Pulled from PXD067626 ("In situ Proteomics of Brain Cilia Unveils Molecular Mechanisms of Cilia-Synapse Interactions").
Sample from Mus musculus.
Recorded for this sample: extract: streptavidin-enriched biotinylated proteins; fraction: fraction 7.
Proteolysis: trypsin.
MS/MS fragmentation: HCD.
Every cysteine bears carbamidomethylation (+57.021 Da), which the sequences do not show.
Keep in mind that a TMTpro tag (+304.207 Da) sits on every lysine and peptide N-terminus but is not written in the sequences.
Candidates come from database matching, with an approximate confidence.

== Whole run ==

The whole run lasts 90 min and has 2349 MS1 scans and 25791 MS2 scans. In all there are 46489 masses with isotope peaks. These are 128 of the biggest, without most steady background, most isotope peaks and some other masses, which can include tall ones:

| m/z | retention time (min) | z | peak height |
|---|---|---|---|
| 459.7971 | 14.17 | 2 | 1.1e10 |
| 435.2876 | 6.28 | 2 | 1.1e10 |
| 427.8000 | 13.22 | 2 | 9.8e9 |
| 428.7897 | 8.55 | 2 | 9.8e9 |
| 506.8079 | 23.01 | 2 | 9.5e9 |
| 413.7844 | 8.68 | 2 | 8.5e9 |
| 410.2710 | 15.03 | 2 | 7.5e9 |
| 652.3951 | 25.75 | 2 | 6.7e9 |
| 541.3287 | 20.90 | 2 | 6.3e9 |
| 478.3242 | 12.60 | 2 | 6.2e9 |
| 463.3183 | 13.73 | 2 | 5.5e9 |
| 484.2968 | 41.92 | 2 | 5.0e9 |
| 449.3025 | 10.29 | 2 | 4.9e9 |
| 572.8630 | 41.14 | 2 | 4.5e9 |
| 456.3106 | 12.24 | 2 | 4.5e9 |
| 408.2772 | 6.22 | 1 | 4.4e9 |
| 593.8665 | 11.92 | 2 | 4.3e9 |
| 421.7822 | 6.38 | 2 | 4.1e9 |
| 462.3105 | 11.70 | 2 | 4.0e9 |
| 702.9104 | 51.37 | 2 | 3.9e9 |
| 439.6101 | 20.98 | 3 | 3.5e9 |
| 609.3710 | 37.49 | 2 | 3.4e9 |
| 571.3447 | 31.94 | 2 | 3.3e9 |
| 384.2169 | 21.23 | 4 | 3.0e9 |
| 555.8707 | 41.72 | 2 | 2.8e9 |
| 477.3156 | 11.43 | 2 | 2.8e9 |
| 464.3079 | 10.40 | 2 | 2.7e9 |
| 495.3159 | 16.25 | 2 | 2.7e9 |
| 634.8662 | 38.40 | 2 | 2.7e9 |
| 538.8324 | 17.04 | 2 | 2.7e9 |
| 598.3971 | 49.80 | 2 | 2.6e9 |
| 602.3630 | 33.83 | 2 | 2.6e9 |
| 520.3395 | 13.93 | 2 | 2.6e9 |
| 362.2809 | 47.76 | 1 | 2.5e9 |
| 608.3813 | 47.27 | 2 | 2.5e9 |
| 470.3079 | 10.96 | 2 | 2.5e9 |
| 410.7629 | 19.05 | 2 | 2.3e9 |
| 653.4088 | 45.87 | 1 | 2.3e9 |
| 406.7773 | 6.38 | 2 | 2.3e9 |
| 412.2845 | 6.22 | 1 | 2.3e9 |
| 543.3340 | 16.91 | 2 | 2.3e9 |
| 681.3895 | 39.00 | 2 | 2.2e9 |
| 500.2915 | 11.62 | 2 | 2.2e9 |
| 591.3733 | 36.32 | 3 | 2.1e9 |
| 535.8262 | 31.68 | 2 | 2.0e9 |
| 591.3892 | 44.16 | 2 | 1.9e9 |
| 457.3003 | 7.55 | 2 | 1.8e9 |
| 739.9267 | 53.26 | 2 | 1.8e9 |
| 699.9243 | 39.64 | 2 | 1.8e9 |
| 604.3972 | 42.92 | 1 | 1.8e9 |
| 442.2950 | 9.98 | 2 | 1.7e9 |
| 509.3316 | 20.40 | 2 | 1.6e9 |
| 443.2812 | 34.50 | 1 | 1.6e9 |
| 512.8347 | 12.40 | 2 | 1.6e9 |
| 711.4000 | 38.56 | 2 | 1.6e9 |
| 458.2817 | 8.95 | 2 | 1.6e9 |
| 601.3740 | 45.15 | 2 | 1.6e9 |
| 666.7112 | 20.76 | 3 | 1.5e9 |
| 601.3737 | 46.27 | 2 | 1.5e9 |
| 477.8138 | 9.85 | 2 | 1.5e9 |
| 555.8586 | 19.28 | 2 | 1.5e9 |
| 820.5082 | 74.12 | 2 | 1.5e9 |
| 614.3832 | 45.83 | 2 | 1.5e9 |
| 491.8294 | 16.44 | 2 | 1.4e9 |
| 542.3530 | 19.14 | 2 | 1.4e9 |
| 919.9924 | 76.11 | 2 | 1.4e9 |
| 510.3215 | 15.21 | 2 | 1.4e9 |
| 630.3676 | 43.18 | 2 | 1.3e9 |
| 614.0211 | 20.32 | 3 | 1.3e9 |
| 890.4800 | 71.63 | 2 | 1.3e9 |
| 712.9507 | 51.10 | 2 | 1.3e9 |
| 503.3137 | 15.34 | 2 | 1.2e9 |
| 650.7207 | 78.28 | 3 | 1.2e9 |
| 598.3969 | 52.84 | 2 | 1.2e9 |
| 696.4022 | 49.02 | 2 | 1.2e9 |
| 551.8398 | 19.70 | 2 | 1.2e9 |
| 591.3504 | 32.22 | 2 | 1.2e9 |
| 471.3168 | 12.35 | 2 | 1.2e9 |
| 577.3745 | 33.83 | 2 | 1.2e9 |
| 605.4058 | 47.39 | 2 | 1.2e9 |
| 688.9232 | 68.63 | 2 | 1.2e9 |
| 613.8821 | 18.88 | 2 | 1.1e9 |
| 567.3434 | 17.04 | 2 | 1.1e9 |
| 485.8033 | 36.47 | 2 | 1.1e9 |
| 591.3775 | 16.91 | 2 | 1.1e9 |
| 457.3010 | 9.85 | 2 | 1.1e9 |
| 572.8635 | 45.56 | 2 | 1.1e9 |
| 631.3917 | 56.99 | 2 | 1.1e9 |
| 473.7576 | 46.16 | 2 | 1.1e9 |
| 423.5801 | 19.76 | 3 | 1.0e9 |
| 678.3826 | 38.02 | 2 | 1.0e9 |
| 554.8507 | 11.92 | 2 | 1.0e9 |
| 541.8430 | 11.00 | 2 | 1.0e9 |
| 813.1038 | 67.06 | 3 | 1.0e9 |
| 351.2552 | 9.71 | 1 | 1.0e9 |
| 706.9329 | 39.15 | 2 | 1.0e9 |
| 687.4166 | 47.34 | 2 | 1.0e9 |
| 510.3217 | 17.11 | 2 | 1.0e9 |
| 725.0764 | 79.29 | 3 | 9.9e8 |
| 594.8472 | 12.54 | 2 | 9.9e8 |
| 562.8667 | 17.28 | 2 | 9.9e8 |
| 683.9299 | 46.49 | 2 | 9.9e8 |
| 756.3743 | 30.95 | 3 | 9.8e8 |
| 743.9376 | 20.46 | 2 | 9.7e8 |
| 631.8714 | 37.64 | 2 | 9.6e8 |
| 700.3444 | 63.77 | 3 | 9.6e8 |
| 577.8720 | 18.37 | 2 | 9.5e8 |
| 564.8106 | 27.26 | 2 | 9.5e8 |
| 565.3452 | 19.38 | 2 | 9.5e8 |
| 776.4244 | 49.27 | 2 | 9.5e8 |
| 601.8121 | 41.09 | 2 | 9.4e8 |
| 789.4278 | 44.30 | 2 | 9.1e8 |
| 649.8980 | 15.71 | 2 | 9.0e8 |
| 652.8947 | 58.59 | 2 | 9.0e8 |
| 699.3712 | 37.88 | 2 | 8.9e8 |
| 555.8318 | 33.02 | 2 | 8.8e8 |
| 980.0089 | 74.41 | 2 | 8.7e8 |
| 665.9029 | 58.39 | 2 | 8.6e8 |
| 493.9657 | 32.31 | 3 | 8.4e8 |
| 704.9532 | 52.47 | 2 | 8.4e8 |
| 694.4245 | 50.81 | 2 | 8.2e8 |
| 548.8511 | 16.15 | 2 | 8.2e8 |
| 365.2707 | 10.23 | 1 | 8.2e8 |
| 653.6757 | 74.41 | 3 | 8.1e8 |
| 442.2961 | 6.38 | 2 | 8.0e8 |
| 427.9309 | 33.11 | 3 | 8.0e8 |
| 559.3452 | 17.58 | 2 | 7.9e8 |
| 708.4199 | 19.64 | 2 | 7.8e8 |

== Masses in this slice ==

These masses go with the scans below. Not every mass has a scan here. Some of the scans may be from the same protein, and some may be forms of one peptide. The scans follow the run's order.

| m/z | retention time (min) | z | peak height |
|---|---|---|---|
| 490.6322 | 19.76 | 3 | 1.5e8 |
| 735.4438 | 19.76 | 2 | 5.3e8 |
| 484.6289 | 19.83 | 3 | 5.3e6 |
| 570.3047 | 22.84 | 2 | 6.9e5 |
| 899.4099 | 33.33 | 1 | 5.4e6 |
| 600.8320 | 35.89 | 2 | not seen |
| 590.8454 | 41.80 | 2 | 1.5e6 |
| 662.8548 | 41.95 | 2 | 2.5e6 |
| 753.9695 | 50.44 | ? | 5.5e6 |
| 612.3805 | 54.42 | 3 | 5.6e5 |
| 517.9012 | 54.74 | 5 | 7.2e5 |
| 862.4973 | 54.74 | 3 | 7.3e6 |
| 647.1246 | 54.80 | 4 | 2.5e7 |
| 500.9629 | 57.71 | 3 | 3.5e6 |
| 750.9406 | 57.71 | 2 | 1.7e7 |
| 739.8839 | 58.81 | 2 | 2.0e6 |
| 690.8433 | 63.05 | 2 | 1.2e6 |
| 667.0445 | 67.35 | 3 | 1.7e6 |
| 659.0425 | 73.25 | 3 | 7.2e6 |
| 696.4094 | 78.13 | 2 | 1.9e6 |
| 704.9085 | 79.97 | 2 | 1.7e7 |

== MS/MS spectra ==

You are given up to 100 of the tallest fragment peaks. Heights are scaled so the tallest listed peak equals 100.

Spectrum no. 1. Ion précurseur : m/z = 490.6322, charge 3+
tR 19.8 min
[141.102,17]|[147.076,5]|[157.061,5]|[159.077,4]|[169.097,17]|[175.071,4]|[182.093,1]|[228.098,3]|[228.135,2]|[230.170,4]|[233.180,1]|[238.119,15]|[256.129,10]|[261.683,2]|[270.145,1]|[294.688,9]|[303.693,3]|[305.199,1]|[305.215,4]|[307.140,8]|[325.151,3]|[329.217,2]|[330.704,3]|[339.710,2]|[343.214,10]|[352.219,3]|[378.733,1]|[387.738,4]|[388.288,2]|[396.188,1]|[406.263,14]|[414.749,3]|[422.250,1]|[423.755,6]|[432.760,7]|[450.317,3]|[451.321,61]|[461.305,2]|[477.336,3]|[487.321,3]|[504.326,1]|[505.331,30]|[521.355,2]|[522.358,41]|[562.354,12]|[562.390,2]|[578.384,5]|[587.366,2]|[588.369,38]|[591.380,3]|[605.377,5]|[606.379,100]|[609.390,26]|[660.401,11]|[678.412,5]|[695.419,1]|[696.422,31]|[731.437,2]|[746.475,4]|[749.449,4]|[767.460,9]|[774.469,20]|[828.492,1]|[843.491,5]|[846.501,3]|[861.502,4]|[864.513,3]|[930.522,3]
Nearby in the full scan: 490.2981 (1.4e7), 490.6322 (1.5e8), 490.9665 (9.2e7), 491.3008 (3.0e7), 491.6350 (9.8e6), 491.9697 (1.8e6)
Assigned peaks:
451.321,y1 +K
522.358,y2 +A
261.683,y2^2
609.390,y3 +S
305.199,y3^2
696.422,y4 +S
767.460,y5 +A
864.513,y6 +P
432.760,y6^2
406.263,b1 +T
505.331,b2 +V
606.379,b3 +T
774.469,b5 +PA
861.502,b6 +S
591.380,y3-H2O
678.412,y4-H2O
339.710,y4-H2O^2
749.449,y5-H2O
846.501,y6-H2O
423.755,y6-H2O^2
487.321,b2-H2O
588.369,b3-H2O
843.491,b6-H2O
930.522,b7-H2O
477.336,a2
578.384,a3
746.475,a5
141.102,int PA-CO
147.076,int SS-CO
157.061,int SS-H2O
159.077,int AS
169.097,int PA
175.071,int SS
238.119,int PAS-H2O
256.129,int PAS
270.145,int TPA
305.215,tag ion
Rank 1: TVTPASSAK, near certain, 99%

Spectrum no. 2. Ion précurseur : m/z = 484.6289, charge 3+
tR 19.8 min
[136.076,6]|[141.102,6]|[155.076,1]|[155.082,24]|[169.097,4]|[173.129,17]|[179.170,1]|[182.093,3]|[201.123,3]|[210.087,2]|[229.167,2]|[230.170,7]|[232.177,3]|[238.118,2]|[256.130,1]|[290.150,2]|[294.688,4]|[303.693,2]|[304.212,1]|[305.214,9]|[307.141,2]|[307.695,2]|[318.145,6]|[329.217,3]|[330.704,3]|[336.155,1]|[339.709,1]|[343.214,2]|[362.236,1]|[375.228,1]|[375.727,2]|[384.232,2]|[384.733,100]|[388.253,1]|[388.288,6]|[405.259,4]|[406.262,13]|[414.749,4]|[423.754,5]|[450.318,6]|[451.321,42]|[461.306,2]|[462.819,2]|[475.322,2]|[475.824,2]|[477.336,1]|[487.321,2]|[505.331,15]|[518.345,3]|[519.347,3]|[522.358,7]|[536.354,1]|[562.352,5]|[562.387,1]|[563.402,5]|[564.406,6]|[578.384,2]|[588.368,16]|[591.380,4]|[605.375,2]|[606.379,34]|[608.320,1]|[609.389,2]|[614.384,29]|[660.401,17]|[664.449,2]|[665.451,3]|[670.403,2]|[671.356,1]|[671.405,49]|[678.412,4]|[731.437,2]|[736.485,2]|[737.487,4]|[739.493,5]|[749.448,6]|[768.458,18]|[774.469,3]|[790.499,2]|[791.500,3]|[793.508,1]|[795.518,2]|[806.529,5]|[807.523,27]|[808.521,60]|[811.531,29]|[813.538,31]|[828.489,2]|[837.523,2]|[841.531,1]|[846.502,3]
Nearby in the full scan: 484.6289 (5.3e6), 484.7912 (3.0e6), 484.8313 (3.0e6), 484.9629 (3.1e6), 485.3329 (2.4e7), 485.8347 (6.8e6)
Compared with scan 1, the neutral mass is about 18.01 Da lighter. Shared peaks include scan 1's b1, b2, b3, b5, y1, y2 and y3. Shifted by that mass, divided by the ion's charge: scan 1's y4 to 678.412, y5 to 749.448, y6 to 846.502, y6^2 to 423.754.
Assigned peaks:
451.321,y1 +K
522.358,y2 +A
609.389,y3 +S
678.412,y4 +S(-18.01)
339.709,y4^2
749.448,y5 +A
375.228,y5^2
846.502,y6 +P
423.754,y6^2
406.262,b1 +T
505.331,b2 +V
606.379,b3 +T
774.469,b5 +PA
591.380,y3-H2O
660.401,y4-H2O
330.704,y4-H2O^2
731.437,y5-H2O
828.489,y6-H2O
414.749,y6-H2O^2
487.321,b2-H2O
588.368,b3-H2O
477.336,a2
578.384,a3
238.118,int PAS(-18.01)
305.214,tag ion
Rank 1: TVTPAS(-18.01)SAK, likely, 80%; or TVTPASS(-18.01)AK, long shot, 10%
Same sequence; the site is what is uncertain.

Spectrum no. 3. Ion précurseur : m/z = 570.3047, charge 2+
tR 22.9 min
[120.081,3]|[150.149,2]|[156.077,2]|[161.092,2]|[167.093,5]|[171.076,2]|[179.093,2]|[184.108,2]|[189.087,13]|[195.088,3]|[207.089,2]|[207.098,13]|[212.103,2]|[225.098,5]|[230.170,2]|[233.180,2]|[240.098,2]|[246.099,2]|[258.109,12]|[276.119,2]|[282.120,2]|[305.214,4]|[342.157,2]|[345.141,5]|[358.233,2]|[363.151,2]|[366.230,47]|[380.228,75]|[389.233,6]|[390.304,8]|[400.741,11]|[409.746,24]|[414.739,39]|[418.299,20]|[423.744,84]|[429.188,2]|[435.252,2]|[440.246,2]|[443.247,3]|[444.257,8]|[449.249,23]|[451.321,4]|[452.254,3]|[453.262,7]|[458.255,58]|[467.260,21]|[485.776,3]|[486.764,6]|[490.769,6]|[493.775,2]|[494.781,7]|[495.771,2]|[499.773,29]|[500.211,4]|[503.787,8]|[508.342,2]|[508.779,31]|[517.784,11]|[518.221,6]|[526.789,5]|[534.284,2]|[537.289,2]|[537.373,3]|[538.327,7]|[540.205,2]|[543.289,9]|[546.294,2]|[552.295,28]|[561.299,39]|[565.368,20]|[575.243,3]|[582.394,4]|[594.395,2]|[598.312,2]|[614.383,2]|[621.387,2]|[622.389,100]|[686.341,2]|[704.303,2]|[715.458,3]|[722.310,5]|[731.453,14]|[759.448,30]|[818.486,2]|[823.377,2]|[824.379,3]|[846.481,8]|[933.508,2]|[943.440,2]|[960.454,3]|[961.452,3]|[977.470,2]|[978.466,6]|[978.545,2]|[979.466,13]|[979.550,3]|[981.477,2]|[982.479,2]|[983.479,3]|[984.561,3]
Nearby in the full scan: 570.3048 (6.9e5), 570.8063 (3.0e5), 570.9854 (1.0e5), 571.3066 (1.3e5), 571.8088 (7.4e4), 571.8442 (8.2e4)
Assigned peaks:
207.098,y2 +TS
518.221,y5 +HSS
575.243,y6 +G
722.310,y7 +F
418.299,b1 +L
565.368,b2 +F
622.389,b3 +G
759.448,b4 +H
380.228,b4^2
846.481,b5 +S
423.744,b5^2
933.508,b6 +S
467.260,b6^2
517.784,b7^2 +T
189.087,y2-H2O
276.119,y3-H2O
363.151,y4-H2O
500.211,y5-H2O
704.303,y7-H2O
414.739,b5-H2O^2
458.255,b6-H2O^2
508.779,b7-H2O^2
390.304,a1
537.373,a2
594.395,a3
731.453,a4
818.486,a5
561.299,parent-H2O^2
167.093,int GH-CO
195.088,int GH
207.089,int HS-H2O
225.098,int HS
282.120,int GHS
342.157,int FGH
429.188,int FGHS
120.081,immonium F
305.214,tag ion
Rank 1: LFGHSSTS, near certain, 99%

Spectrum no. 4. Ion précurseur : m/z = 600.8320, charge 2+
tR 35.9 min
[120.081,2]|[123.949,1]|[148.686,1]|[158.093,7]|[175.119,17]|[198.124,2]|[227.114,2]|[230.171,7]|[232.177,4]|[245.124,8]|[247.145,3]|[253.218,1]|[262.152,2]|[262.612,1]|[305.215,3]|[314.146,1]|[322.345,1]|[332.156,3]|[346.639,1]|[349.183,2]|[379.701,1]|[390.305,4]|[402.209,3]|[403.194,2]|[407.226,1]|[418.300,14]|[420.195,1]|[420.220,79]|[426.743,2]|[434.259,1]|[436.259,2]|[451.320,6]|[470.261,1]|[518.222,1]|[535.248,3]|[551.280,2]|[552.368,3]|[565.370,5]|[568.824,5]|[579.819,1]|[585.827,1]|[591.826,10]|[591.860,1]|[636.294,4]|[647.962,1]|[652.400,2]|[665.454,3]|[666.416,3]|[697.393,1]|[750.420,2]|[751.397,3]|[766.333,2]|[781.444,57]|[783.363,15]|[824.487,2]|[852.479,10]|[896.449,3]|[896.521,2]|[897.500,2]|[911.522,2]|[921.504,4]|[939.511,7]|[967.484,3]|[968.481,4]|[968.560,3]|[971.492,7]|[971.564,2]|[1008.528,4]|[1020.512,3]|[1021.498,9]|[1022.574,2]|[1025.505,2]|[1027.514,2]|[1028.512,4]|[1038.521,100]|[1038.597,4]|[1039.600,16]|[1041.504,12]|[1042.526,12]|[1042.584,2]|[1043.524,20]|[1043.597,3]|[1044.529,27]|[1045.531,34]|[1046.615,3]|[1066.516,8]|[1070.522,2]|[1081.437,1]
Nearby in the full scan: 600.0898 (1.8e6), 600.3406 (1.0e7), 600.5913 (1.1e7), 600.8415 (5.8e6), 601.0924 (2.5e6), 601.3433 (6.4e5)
Assigned peaks:
175.119,y1 +R
262.152,y2 +S
349.183,y3 +S
420.220,y4 +A
535.248,y5 +D
636.294,y6 +T
783.363,y7 +F
418.300,b1 +I
565.370,b2 +F
666.416,b3 +T
781.444,b4 +D
852.479,b5 +A
939.511,b6 +S
158.093,y1-NH3
245.124,y2-NH3
332.156,y3-NH3
402.209,y4-H2O
403.194,y4-NH3
518.222,y5-NH3
766.333,y7-NH3
921.504,b6-H2O
1008.528,b7-H2O
390.305,a1
824.487,a5
911.522,a6
591.826,parent-H2O^2
120.081,immonium F
305.215,tag ion
Rank 1: IFTDASSR, toss-up, 50%; or LFTDASSR, toss-up, 50%
The sequence fits with Ile and with Leu.

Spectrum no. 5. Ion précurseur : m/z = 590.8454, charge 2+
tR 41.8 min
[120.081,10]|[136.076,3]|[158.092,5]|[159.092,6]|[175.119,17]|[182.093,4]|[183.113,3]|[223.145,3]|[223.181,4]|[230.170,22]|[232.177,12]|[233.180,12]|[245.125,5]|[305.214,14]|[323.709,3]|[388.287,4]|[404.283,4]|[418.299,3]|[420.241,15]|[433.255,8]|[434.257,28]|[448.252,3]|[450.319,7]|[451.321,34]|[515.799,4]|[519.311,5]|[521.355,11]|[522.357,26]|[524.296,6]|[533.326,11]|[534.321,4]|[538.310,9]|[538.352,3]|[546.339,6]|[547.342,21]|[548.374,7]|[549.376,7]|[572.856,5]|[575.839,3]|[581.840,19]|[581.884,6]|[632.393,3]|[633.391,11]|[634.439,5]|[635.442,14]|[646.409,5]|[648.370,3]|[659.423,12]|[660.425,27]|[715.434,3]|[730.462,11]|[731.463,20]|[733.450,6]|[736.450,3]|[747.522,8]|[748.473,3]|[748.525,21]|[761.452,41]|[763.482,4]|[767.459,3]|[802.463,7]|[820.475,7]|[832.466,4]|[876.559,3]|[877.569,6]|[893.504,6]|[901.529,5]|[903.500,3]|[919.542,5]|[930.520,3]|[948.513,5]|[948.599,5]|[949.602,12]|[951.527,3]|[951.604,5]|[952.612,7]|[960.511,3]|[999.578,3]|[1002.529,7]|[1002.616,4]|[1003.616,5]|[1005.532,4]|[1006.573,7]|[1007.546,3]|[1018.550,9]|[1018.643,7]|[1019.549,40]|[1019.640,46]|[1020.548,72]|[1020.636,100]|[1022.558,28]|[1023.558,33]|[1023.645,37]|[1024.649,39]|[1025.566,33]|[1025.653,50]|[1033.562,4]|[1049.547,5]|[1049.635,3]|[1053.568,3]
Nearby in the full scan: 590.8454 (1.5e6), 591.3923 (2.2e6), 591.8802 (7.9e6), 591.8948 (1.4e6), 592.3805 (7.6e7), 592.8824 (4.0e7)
Assigned peaks:
175.119,y1 +R
448.252,y4 +SVS
648.370,y6 +LS
761.452,y7 +L
420.241,b1 +D
533.326,b2 +L
646.409,b3 +L
820.475,b5 +SS
919.542,b6 +V
1006.573,b7 +S
158.092,y1-NH3
245.125,y2-NH3
715.434,b4-H2O
802.463,b5-H2O
901.529,b6-H2O
581.840,parent-H2O^2
305.214,tag ion
Rank 1: DLLSSVSR, very likely, 90%

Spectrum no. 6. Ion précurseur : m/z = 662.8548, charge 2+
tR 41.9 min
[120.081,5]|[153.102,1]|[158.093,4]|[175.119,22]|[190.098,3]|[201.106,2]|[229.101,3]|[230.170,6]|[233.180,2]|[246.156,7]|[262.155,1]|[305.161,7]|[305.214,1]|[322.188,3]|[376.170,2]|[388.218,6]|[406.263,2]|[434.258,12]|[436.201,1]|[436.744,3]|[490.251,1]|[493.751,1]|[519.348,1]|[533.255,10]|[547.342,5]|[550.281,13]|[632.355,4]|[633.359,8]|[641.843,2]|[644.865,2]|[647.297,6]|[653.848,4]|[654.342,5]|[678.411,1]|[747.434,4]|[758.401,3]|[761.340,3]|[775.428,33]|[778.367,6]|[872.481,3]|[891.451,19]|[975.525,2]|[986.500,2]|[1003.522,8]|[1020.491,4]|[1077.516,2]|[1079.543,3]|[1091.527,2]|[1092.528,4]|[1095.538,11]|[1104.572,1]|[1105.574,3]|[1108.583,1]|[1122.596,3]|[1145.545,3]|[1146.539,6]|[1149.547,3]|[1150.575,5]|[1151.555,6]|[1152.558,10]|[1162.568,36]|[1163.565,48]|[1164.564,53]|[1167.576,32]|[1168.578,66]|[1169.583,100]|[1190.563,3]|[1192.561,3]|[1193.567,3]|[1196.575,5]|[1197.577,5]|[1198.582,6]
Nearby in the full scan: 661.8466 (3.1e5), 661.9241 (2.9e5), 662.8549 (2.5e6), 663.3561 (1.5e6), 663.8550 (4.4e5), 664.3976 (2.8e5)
Assigned peaks:
175.119,y1 +R
322.188,y2 +F
550.281,y4 +PM
778.367,y6 +NN
891.451,y7 +I
434.258,b1 +E
547.342,b2 +I
775.428,b4 +NN
872.481,b5 +P
1003.522,b6 +M
158.093,y1-NH3
305.161,y2-NH3
436.201,y3-NH3
533.255,y4-NH3
647.297,y5-NH3
761.340,y6-NH3
758.401,b4-NH3
986.500,b6-NH3
406.263,a1
519.348,a2
747.434,a4
975.525,a6
653.848,parent-H2O^2
654.342,parent-NH3^2
376.170,int PMF
120.081,immonium F
305.214,tag ion
Rank 1: EINNPMFR, near certain, 99%

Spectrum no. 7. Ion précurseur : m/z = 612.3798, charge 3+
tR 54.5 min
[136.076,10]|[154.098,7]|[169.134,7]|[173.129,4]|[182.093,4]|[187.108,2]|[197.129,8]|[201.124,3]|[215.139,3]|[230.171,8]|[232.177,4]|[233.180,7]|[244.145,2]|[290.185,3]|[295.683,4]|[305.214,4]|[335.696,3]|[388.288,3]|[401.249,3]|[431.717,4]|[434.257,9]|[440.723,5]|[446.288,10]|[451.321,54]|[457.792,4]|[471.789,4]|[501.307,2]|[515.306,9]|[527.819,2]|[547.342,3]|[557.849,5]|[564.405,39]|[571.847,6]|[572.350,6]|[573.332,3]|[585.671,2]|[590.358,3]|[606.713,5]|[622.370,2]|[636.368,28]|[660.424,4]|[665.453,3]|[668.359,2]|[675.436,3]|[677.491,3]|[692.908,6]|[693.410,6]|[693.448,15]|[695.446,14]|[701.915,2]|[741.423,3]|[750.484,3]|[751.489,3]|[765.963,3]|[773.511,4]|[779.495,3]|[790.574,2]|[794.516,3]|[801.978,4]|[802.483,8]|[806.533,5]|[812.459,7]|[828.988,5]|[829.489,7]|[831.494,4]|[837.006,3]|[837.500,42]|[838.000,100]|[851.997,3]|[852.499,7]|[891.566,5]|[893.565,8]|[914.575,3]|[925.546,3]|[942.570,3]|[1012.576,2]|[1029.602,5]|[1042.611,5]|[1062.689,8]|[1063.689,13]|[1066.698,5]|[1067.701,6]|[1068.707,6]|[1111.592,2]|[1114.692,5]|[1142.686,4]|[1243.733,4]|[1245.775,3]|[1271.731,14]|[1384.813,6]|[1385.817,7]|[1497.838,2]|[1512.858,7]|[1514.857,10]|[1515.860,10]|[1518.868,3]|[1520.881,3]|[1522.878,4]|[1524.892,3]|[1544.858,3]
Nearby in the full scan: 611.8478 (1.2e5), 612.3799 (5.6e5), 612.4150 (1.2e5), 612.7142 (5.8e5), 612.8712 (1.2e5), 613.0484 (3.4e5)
Assigned peaks:
451.321,y1 +K
564.405,y2 +I
693.448,y3 +E
806.533,y4 +I
893.565,y5 +S
1245.775,y9
434.257,b1 +E
590.358,b2 +R
295.683,b2^2
829.489,b5 +PAA
942.570,b6 +I
471.789,b6^2
1029.602,b7 +S
515.306,b7^2
1142.686,b8 +I
571.847,b8^2
1271.731,b9 +E
636.368,b9^2
1384.813,b10 +I
692.908,b10^2
675.436,y3-H2O
572.350,b2-H2O
573.332,b2-NH3
335.696,b3-NH3^2
741.423,b4-NH3
812.459,b5-NH3
925.546,b6-NH3
1012.576,b7-NH3
914.575,a6
1114.692,a8
1243.733,a9
305.214,tag ion
693.410,b10^2 isotope
1385.817,b10 isotope
Rank 1: ERPAAISIEIK, near certain, 99%

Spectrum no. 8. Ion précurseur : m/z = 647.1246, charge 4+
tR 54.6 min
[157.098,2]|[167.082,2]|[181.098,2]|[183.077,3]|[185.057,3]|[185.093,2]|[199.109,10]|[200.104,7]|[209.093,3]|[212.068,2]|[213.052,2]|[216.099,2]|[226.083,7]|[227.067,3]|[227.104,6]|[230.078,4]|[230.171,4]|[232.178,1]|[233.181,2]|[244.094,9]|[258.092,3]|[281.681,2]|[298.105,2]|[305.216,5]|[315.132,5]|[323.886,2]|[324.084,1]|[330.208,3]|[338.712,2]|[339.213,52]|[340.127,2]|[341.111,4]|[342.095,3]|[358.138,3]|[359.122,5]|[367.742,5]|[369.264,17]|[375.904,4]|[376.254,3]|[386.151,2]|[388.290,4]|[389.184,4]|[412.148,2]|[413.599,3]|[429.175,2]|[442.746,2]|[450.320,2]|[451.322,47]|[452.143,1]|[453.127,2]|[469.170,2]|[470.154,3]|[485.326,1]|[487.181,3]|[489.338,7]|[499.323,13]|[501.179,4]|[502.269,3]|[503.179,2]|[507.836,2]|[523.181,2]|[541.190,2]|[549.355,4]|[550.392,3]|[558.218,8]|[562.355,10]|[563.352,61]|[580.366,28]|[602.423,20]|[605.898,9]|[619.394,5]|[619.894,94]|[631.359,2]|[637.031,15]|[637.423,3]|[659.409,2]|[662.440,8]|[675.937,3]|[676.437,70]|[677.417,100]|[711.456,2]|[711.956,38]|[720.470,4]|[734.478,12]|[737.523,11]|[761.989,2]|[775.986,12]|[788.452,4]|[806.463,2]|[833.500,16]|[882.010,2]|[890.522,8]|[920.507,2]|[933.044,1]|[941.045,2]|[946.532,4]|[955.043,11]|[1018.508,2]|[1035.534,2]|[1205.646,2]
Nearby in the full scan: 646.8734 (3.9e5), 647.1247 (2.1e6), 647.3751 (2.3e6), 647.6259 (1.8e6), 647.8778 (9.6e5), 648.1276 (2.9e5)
Assigned peaks:
451.322,y1 +K
580.366,y2 +E
677.417,y3 +P
339.213,y3^2
806.463,y4 +E
920.507,y5 +N
1035.534,y6 +D
737.523,b1 +K
369.264,b1^2
499.323,b3^2 +PY
563.352,b4^2 +Q
619.894,b5^2 +L
676.437,b6^2 +I
711.956,b7^2 +A
775.986,b8^2 +Q
833.500,b9^2 +D
890.522,b10^2 +N
955.043,b11^2 +E
562.355,y2-H2O
281.681,y2-H2O^2
659.409,y3-H2O
330.208,y3-H2O^2
788.452,y4-H2O
1018.508,y6-NH3
882.010,b10-NH3^2
946.532,b11-NH3^2
199.109,int EP-CO
200.104,int AQ
209.093,int EP-H2O
216.099,int QD-CO
227.104,int EP
230.078,int DN
244.094,int QD
315.132,int AQD
341.111,int DNE-H2O
358.138,int QDN
359.122,int DNE
389.184,int PYQ
429.175,int AQDN
487.181,int QDNE
502.269,int PYQL
305.216,tag ion
Rank 1: KPYQLIAQDNEPEK, near certain, 99%

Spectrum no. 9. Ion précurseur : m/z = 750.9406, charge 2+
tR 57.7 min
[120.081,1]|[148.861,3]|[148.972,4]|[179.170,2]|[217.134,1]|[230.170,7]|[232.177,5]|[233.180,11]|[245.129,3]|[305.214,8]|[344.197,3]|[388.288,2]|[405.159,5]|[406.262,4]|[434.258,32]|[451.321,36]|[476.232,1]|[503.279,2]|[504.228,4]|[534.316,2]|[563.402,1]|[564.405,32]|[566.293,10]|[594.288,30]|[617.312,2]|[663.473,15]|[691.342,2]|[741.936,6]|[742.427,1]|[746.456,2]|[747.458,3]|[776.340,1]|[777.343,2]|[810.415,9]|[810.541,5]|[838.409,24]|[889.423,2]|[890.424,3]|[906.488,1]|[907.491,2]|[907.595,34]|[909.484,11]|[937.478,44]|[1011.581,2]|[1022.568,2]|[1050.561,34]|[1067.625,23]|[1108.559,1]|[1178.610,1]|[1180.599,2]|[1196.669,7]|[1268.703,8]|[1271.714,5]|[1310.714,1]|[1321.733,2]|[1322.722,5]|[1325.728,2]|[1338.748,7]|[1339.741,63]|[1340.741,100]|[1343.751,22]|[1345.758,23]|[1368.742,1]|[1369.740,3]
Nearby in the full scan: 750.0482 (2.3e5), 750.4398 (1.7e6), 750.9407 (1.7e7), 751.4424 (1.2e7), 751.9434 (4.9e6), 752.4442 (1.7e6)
Assigned peaks:
451.321,y1 +K
564.405,y2 +I
663.473,y3 +V
810.541,y4 +F
907.595,y5 +P
1067.625,y6 +C
534.316,y6^2
434.258,b1 +E
594.288,b2 +C
691.342,b3 +P
838.409,b4 +F
937.478,b5 +V
1050.561,b6 +I
406.262,a1
566.293,a2
810.415,a4
909.484,a5
1022.568,a6
741.936,parent-H2O^2
742.427,parent-NH3^2
217.134,int PF-CO
245.129,int PF
344.197,int PFV
405.159,int CPF
504.228,int CPFV
120.081,immonium F
305.214,tag ion
Rank 1: ECPFVIK, near certain, 99%

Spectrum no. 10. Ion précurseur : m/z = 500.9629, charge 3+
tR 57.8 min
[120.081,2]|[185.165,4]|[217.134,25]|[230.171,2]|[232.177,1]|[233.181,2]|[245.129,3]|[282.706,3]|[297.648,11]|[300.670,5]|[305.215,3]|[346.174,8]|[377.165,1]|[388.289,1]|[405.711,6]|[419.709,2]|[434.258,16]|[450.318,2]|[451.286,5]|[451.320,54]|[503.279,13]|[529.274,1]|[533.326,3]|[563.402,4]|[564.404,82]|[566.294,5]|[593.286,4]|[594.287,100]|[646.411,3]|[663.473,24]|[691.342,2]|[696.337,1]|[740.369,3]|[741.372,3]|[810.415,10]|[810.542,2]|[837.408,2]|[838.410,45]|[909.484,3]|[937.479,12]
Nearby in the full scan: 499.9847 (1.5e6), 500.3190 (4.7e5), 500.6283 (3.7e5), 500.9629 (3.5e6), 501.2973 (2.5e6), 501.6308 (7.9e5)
The same neutral mass as scan 9, at another charge and at about the same time. Recurring here: scan 9's b2, b3, b4, b5, y1, y2, y3 and y4.
Assigned peaks:
451.320,y1 +K
564.404,y2 +I
282.706,y2^2
663.473,y3 +V
810.542,y4 +F
434.258,b1 +E
594.287,b2 +C
691.342,b3 +P
838.410,b4 +F
937.479,b5 +V
566.294,a2
810.415,a4
909.484,a5
217.134,int PF-CO
245.129,int PF
120.081,immonium F
305.215,tag ion
Rank 1: ECPFVIK, near certain, 99%

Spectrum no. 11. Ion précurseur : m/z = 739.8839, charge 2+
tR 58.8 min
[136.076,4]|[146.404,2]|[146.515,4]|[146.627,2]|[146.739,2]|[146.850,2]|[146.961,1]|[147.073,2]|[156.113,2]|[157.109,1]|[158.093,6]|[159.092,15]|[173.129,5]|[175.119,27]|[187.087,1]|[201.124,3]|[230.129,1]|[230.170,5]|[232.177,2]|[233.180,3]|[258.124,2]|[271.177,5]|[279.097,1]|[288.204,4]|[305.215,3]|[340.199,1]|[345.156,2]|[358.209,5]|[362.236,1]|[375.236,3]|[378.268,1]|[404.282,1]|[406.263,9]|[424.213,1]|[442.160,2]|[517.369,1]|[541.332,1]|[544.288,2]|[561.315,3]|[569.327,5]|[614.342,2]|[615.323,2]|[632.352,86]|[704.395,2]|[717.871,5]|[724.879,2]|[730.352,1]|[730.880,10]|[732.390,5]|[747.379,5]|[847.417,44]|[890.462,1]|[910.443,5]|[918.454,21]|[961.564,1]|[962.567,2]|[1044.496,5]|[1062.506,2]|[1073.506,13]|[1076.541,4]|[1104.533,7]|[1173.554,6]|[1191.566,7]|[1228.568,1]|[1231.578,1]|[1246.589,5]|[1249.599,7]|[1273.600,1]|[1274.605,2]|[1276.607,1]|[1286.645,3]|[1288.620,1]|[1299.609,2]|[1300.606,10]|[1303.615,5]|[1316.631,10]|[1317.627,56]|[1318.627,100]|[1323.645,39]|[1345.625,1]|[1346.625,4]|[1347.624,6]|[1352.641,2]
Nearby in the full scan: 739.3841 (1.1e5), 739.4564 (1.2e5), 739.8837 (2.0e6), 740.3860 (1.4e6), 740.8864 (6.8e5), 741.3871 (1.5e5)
Assigned peaks:
175.119,y1 +R
288.204,y2 +L
375.236,y3 +S
561.315,y4 +W
632.352,y5 +A
747.379,y6 +D
910.443,y7 +Y
1073.506,y8 +Y
406.263,b1 +T
569.327,b2 +Y
732.390,b3 +Y
847.417,b4 +D
918.454,b5 +A
1104.533,b6 +W
1191.566,b7 +S
157.109,y1-H2O
158.093,y1-NH3
271.177,y2-NH3
358.209,y3-NH3
544.288,y4-NH3
614.342,y5-H2O
615.323,y5-NH3
730.352,y6-NH3
1173.554,b7-H2O
1286.645,b8-H2O
378.268,a1
541.332,a2
704.395,a3
890.462,a5
1076.541,a6
730.880,parent-H2O^2
173.129,int SL-CO
201.124,int SL
230.129,int AW-CO
258.124,int AW
279.097,int YD
345.156,int AWS
442.160,int YYD
136.076,immonium Y
159.092,immonium W
305.215,tag ion
Rank 1: TYYDAWSLR, near certain, 99%

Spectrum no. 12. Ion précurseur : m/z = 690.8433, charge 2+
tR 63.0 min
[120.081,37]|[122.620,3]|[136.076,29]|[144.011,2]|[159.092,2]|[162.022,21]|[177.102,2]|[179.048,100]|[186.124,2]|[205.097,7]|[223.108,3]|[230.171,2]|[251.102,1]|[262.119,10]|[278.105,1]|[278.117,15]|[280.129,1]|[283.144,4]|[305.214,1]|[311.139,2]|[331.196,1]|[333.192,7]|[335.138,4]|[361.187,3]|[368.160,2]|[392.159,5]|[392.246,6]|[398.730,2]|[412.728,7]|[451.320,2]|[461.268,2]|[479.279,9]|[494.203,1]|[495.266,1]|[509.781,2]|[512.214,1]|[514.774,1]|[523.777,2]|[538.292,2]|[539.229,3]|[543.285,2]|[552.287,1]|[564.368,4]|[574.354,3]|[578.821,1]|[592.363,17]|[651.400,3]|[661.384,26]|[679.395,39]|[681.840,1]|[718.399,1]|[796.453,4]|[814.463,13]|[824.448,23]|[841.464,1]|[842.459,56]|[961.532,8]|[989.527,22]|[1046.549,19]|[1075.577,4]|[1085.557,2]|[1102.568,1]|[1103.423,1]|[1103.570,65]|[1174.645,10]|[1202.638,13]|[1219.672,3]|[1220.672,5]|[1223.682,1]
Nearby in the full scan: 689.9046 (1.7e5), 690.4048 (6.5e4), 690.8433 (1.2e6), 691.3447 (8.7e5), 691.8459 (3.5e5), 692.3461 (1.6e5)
Assigned peaks:
179.048,y1 +C
278.117,y2 +V
335.138,y3 +G
392.159,y4 +G
539.229,y5 +F
392.246,b1 +S
479.279,b2 +S
592.363,b3 +L
679.395,b4 +S
842.459,b5 +Y
989.527,b6 +F
1046.549,b7 +G
1103.570,b8 +G
1202.638,b9 +V
461.268,b2-H2O
574.354,b3-H2O
661.384,b4-H2O
824.448,b5-H2O
1085.557,b8-H2O
564.368,a3
651.400,a4
814.463,a5
961.532,a6
1075.577,a8
1174.645,a9
681.840,parent-H2O^2
177.102,int FG-CO
205.097,int FG
223.108,int SY-CO
251.102,int SY
262.119,int FGG
283.144,int YF-CO
311.139,int YF
361.187,int FGGV
368.160,int YFG
120.081,immonium F
136.076,immonium Y
305.214,tag ion
Rank 1: SSLSYFGGVC, near certain, 99%

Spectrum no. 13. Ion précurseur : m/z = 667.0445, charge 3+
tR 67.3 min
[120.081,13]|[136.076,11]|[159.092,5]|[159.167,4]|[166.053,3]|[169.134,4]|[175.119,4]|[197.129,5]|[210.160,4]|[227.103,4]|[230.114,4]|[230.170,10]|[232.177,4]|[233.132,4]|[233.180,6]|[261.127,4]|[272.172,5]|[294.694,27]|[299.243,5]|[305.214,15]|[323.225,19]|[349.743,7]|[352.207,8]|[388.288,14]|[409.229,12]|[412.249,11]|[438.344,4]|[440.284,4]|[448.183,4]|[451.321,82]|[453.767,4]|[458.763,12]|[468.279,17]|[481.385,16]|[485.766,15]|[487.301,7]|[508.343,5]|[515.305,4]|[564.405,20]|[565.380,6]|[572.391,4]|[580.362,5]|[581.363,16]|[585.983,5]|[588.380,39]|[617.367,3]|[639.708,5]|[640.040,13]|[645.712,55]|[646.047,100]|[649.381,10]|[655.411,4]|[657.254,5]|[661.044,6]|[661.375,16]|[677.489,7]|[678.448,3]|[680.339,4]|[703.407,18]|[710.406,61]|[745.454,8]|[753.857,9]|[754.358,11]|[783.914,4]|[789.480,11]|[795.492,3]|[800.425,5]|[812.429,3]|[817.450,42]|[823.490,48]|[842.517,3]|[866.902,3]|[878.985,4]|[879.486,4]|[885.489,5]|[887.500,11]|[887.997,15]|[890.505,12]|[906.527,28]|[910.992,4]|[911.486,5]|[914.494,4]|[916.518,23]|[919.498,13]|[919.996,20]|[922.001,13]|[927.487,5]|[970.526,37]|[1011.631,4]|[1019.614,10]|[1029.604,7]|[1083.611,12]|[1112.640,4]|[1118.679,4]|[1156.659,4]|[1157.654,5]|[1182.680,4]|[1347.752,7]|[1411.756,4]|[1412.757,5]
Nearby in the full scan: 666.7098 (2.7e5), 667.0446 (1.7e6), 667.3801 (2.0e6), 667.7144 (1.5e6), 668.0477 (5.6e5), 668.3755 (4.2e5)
Assigned peaks:
451.321,y1 +K
588.380,y2 +H
294.694,y2^2
703.407,y3 +D
352.207,y3^2
817.450,y4 +N
409.229,y4^2
916.518,y5 +V
458.763,y5^2
1029.604,y6 +I
515.305,y6^2
468.279,b1 +Y
581.363,b2 +L
710.406,b3 +E
823.490,b4 +L
970.526,b5 +M(+15.99)
1083.611,b6 +I
1182.680,b7 +V
1411.756,b9 +ND
800.425,y4-NH3
1112.640,y7-CH4SO
906.527,b5-CH4SO
1019.614,b6-CH4SO
1118.679,b7-CH4SO
1347.752,b9-CH4SO
440.284,a1
795.492,a4
645.712,parent-CH4SO^3
661.044,parent-H2O^3
661.375,parent-NH3^3
233.132,int LM(+15.99)-CO
261.127,int LM(+15.99)
136.076,immonium Y
305.214,tag ion
646.047,parent-CH4SO^3 isotope
1412.757,b9 isotope
Rank 1: YLELM(+15.99)IVNDHK, near certain, 99%

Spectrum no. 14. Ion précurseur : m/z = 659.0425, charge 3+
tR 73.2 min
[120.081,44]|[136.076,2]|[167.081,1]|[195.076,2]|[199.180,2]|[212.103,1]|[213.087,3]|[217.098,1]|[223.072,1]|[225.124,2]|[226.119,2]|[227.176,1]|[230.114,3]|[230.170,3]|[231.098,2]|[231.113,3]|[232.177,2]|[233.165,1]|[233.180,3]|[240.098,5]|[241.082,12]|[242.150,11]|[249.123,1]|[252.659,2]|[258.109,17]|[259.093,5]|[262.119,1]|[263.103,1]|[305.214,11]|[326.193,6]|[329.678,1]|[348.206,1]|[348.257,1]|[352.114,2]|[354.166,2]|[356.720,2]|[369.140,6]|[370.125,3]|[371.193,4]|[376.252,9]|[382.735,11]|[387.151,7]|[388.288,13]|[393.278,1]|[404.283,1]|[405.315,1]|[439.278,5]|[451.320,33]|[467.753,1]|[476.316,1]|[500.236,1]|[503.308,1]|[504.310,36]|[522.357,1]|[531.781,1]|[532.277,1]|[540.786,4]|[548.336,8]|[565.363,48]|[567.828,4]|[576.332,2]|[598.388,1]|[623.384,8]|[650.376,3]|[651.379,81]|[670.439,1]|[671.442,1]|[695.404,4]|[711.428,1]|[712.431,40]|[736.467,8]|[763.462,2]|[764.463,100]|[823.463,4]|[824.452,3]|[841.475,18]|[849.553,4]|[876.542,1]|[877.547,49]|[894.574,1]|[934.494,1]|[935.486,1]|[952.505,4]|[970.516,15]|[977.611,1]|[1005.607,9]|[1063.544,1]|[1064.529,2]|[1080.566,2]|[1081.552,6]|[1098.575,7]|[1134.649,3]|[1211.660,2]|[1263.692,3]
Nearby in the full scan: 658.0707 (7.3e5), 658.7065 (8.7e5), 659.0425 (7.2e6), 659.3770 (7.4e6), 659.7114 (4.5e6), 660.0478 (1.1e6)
Assigned peaks:
451.320,y1 +K
565.363,y2 +N
712.431,y3 +F
356.720,y3^2
841.475,y4 +E
970.516,y5 +E
1098.575,y6 +Q
1211.660,y7 +I
376.252,b1 +A
504.310,b2 +Q
651.379,b3 +F
764.463,b4 +L
877.547,b5 +I
1005.607,b6 +Q
1134.649,b7 +E
1263.692,b8 +E
548.336,y2-NH3
695.404,y3-NH3
348.206,y3-NH3^2
823.463,y4-H2O
824.452,y4-NH3
952.505,y5-H2O
1080.566,y6-H2O
1081.552,y6-NH3
540.786,y6-H2O^2
348.257,a1
476.316,a2
623.384,a3
736.467,a4
849.553,a5
977.611,a6
199.180,int LI-CO
227.176,int LI
230.114,int QE-CO
231.098,int EE-CO
240.098,int QE-H2O
241.082,int EE-H2O
242.150,int IQ
258.109,int QE
259.093,int EE
262.119,int FN
369.140,int QEE-H2O
371.193,int IQE
387.151,int QEE
500.236,int IQEE
120.081,immonium F
305.214,tag ion
Rank 1: AQFLIQEEFNK, near certain, 99%

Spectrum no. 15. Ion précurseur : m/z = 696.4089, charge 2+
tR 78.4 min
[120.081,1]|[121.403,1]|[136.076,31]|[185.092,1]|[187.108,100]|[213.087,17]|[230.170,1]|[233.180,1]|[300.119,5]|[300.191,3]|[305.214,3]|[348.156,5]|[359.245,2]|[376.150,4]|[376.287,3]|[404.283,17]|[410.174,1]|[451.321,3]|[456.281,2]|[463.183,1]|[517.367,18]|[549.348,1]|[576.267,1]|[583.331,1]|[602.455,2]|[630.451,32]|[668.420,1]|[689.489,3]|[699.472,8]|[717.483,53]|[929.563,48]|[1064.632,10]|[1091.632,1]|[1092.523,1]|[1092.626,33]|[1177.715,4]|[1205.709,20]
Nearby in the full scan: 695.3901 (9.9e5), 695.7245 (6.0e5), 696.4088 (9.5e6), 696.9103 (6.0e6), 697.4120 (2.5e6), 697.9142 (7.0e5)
Assigned peaks:
187.108,y2 +PA
300.191,y3 +L
404.283,b1 +V
517.367,b2 +L
630.451,b3 +L
717.483,b4 +S
929.563,b6 +PD
1092.626,b7 +Y
1205.709,b8 +L
699.472,b4-H2O
376.287,a1
602.455,a3
689.489,a4
1064.632,a7
1177.715,a8
185.092,int SP
213.087,int PD
300.119,int SPD
376.150,int PDY
463.183,int SPDY
136.076,immonium Y
305.214,tag ion
Rank 1: VLLSPDYLPA, near certain, 99%

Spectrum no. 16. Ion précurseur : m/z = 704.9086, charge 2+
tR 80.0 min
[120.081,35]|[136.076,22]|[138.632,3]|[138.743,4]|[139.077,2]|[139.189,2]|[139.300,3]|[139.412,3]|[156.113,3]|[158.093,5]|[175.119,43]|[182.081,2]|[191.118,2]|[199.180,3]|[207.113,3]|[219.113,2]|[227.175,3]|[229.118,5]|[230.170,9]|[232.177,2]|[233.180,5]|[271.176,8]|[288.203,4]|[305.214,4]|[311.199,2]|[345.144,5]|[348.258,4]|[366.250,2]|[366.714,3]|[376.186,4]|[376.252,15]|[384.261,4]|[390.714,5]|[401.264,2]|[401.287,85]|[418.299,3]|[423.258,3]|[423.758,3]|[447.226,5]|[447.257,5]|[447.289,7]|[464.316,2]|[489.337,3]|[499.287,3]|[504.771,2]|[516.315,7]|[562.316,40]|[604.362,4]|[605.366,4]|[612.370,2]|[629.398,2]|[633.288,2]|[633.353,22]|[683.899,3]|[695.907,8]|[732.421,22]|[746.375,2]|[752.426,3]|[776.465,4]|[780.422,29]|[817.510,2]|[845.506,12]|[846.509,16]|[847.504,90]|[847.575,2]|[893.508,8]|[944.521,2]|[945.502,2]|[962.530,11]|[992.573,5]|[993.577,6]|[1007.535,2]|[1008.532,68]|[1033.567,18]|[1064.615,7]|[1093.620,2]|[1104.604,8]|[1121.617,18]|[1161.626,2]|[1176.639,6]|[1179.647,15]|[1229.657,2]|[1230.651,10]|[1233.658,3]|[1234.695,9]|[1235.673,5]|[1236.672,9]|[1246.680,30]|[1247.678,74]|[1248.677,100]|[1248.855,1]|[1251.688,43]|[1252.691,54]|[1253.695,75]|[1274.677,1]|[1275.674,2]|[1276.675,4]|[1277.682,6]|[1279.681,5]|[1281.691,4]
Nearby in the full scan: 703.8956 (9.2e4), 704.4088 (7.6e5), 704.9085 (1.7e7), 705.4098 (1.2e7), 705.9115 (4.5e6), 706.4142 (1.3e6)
Assigned peaks:
175.119,y1 +R
288.203,y2 +I
401.287,y3 +L
516.315,y4 +D
629.398,y5 +L
776.465,y6 +F
847.504,y7 +A
962.530,y8 +D
1033.567,y9 +A
376.252,b1 +A
447.289,b2 +A
562.316,b3 +D
633.353,b4 +A
780.422,b5 +F
893.508,b6 +L
1008.532,b7 +D
1121.617,b8 +L
1234.695,b9 +I
158.093,y1-NH3
271.176,y2-NH3
384.261,y3-NH3
499.287,y4-NH3
612.370,y5-NH3
944.521,y8-H2O
945.502,y8-NH3
348.258,a1
752.426,a5
1093.620,a8
695.907,parent-H2O^2
191.118,int AF-CO
199.180,int LI-CO
219.113,int AF
227.175,int LI
229.118,int LD
376.186,int FLD
447.226,int DAFL
120.081,immonium F
305.214,tag ion
Rank 1: AADAFLDLIR, near certain, 99%

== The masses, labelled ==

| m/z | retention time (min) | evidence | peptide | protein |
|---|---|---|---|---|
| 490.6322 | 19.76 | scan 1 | TVTPASSAK | Dpysl2 |
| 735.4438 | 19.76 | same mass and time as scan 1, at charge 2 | TVTPASSAK | Dpysl2 |
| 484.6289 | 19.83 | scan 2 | TVTPAS(-18.01)SAK (site uncertain) | Dpysl2 |
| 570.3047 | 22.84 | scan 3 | LFGHSSTS | Huwe1 |
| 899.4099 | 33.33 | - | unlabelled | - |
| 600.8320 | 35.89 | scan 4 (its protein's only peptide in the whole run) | IFTDASSR (I or L uncertain) | Kcnn1 (or a close relative) (rests on one peptide) |
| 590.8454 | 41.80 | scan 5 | DLLSSVSR | Anxa7 |
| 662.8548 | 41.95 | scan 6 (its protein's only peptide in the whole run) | EINNPMFR | U2surp (rests on one peptide) |
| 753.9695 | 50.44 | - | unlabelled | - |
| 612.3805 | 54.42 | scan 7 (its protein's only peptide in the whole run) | ERPAAISIEIK | Stk38 (rests on one peptide) |
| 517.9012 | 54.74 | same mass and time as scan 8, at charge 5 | KPYQLIAQDNEPEK | Slc1a3 |
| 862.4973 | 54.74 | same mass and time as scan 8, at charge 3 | KPYQLIAQDNEPEK | Slc1a3 |
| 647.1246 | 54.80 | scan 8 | KPYQLIAQDNEPEK | Slc1a3 |
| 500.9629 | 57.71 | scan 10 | ECPFVIK | Huwe1 |
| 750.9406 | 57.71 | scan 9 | ECPFVIK | Huwe1 |
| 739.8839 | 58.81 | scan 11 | TYYDAWSLR | Anxa7 |
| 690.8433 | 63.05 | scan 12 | SSLSYFGGVC | Adam23 |
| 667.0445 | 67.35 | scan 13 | YLELM(+15.99)IVNDHK | Adam23 |
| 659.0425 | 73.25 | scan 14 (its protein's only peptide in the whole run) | AQFLIQEEFNK | Usp25 (rests on one peptide) |
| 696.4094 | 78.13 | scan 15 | VLLSPDYLPA | Huwe1 |
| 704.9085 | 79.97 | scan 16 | AADAFLDLIR | Slc1a3 |

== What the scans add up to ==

- Scans 3, 9, 10 and 15: 3 peptides of E3 ubiquitin-protein ligase HUWE1 (Huwe1, Q7TMY8). These scans cover residues 470-476, 633-642 and 3112-3119 of its 4377 residues.
- Scans 5 and 11: 2 peptides of Annexin A7 (Anxa7, Q07076). These scans cover residues 234-242 and 365-372 of its 463 residues.
- Scans 8 and 16: 2 peptides of Excitatory amino acid transporter 1 (Slc1a3, P56564). These scans cover residues 166-175 and 521-534 of its 543 residues.
- Scans 12 and 13: 2 peptides of Disintegrin and metalloproteinase domain-containing protein 23 (Adam23, Q9R1V7). These scans cover residues 297-307 and 396-405 of its 829 residues.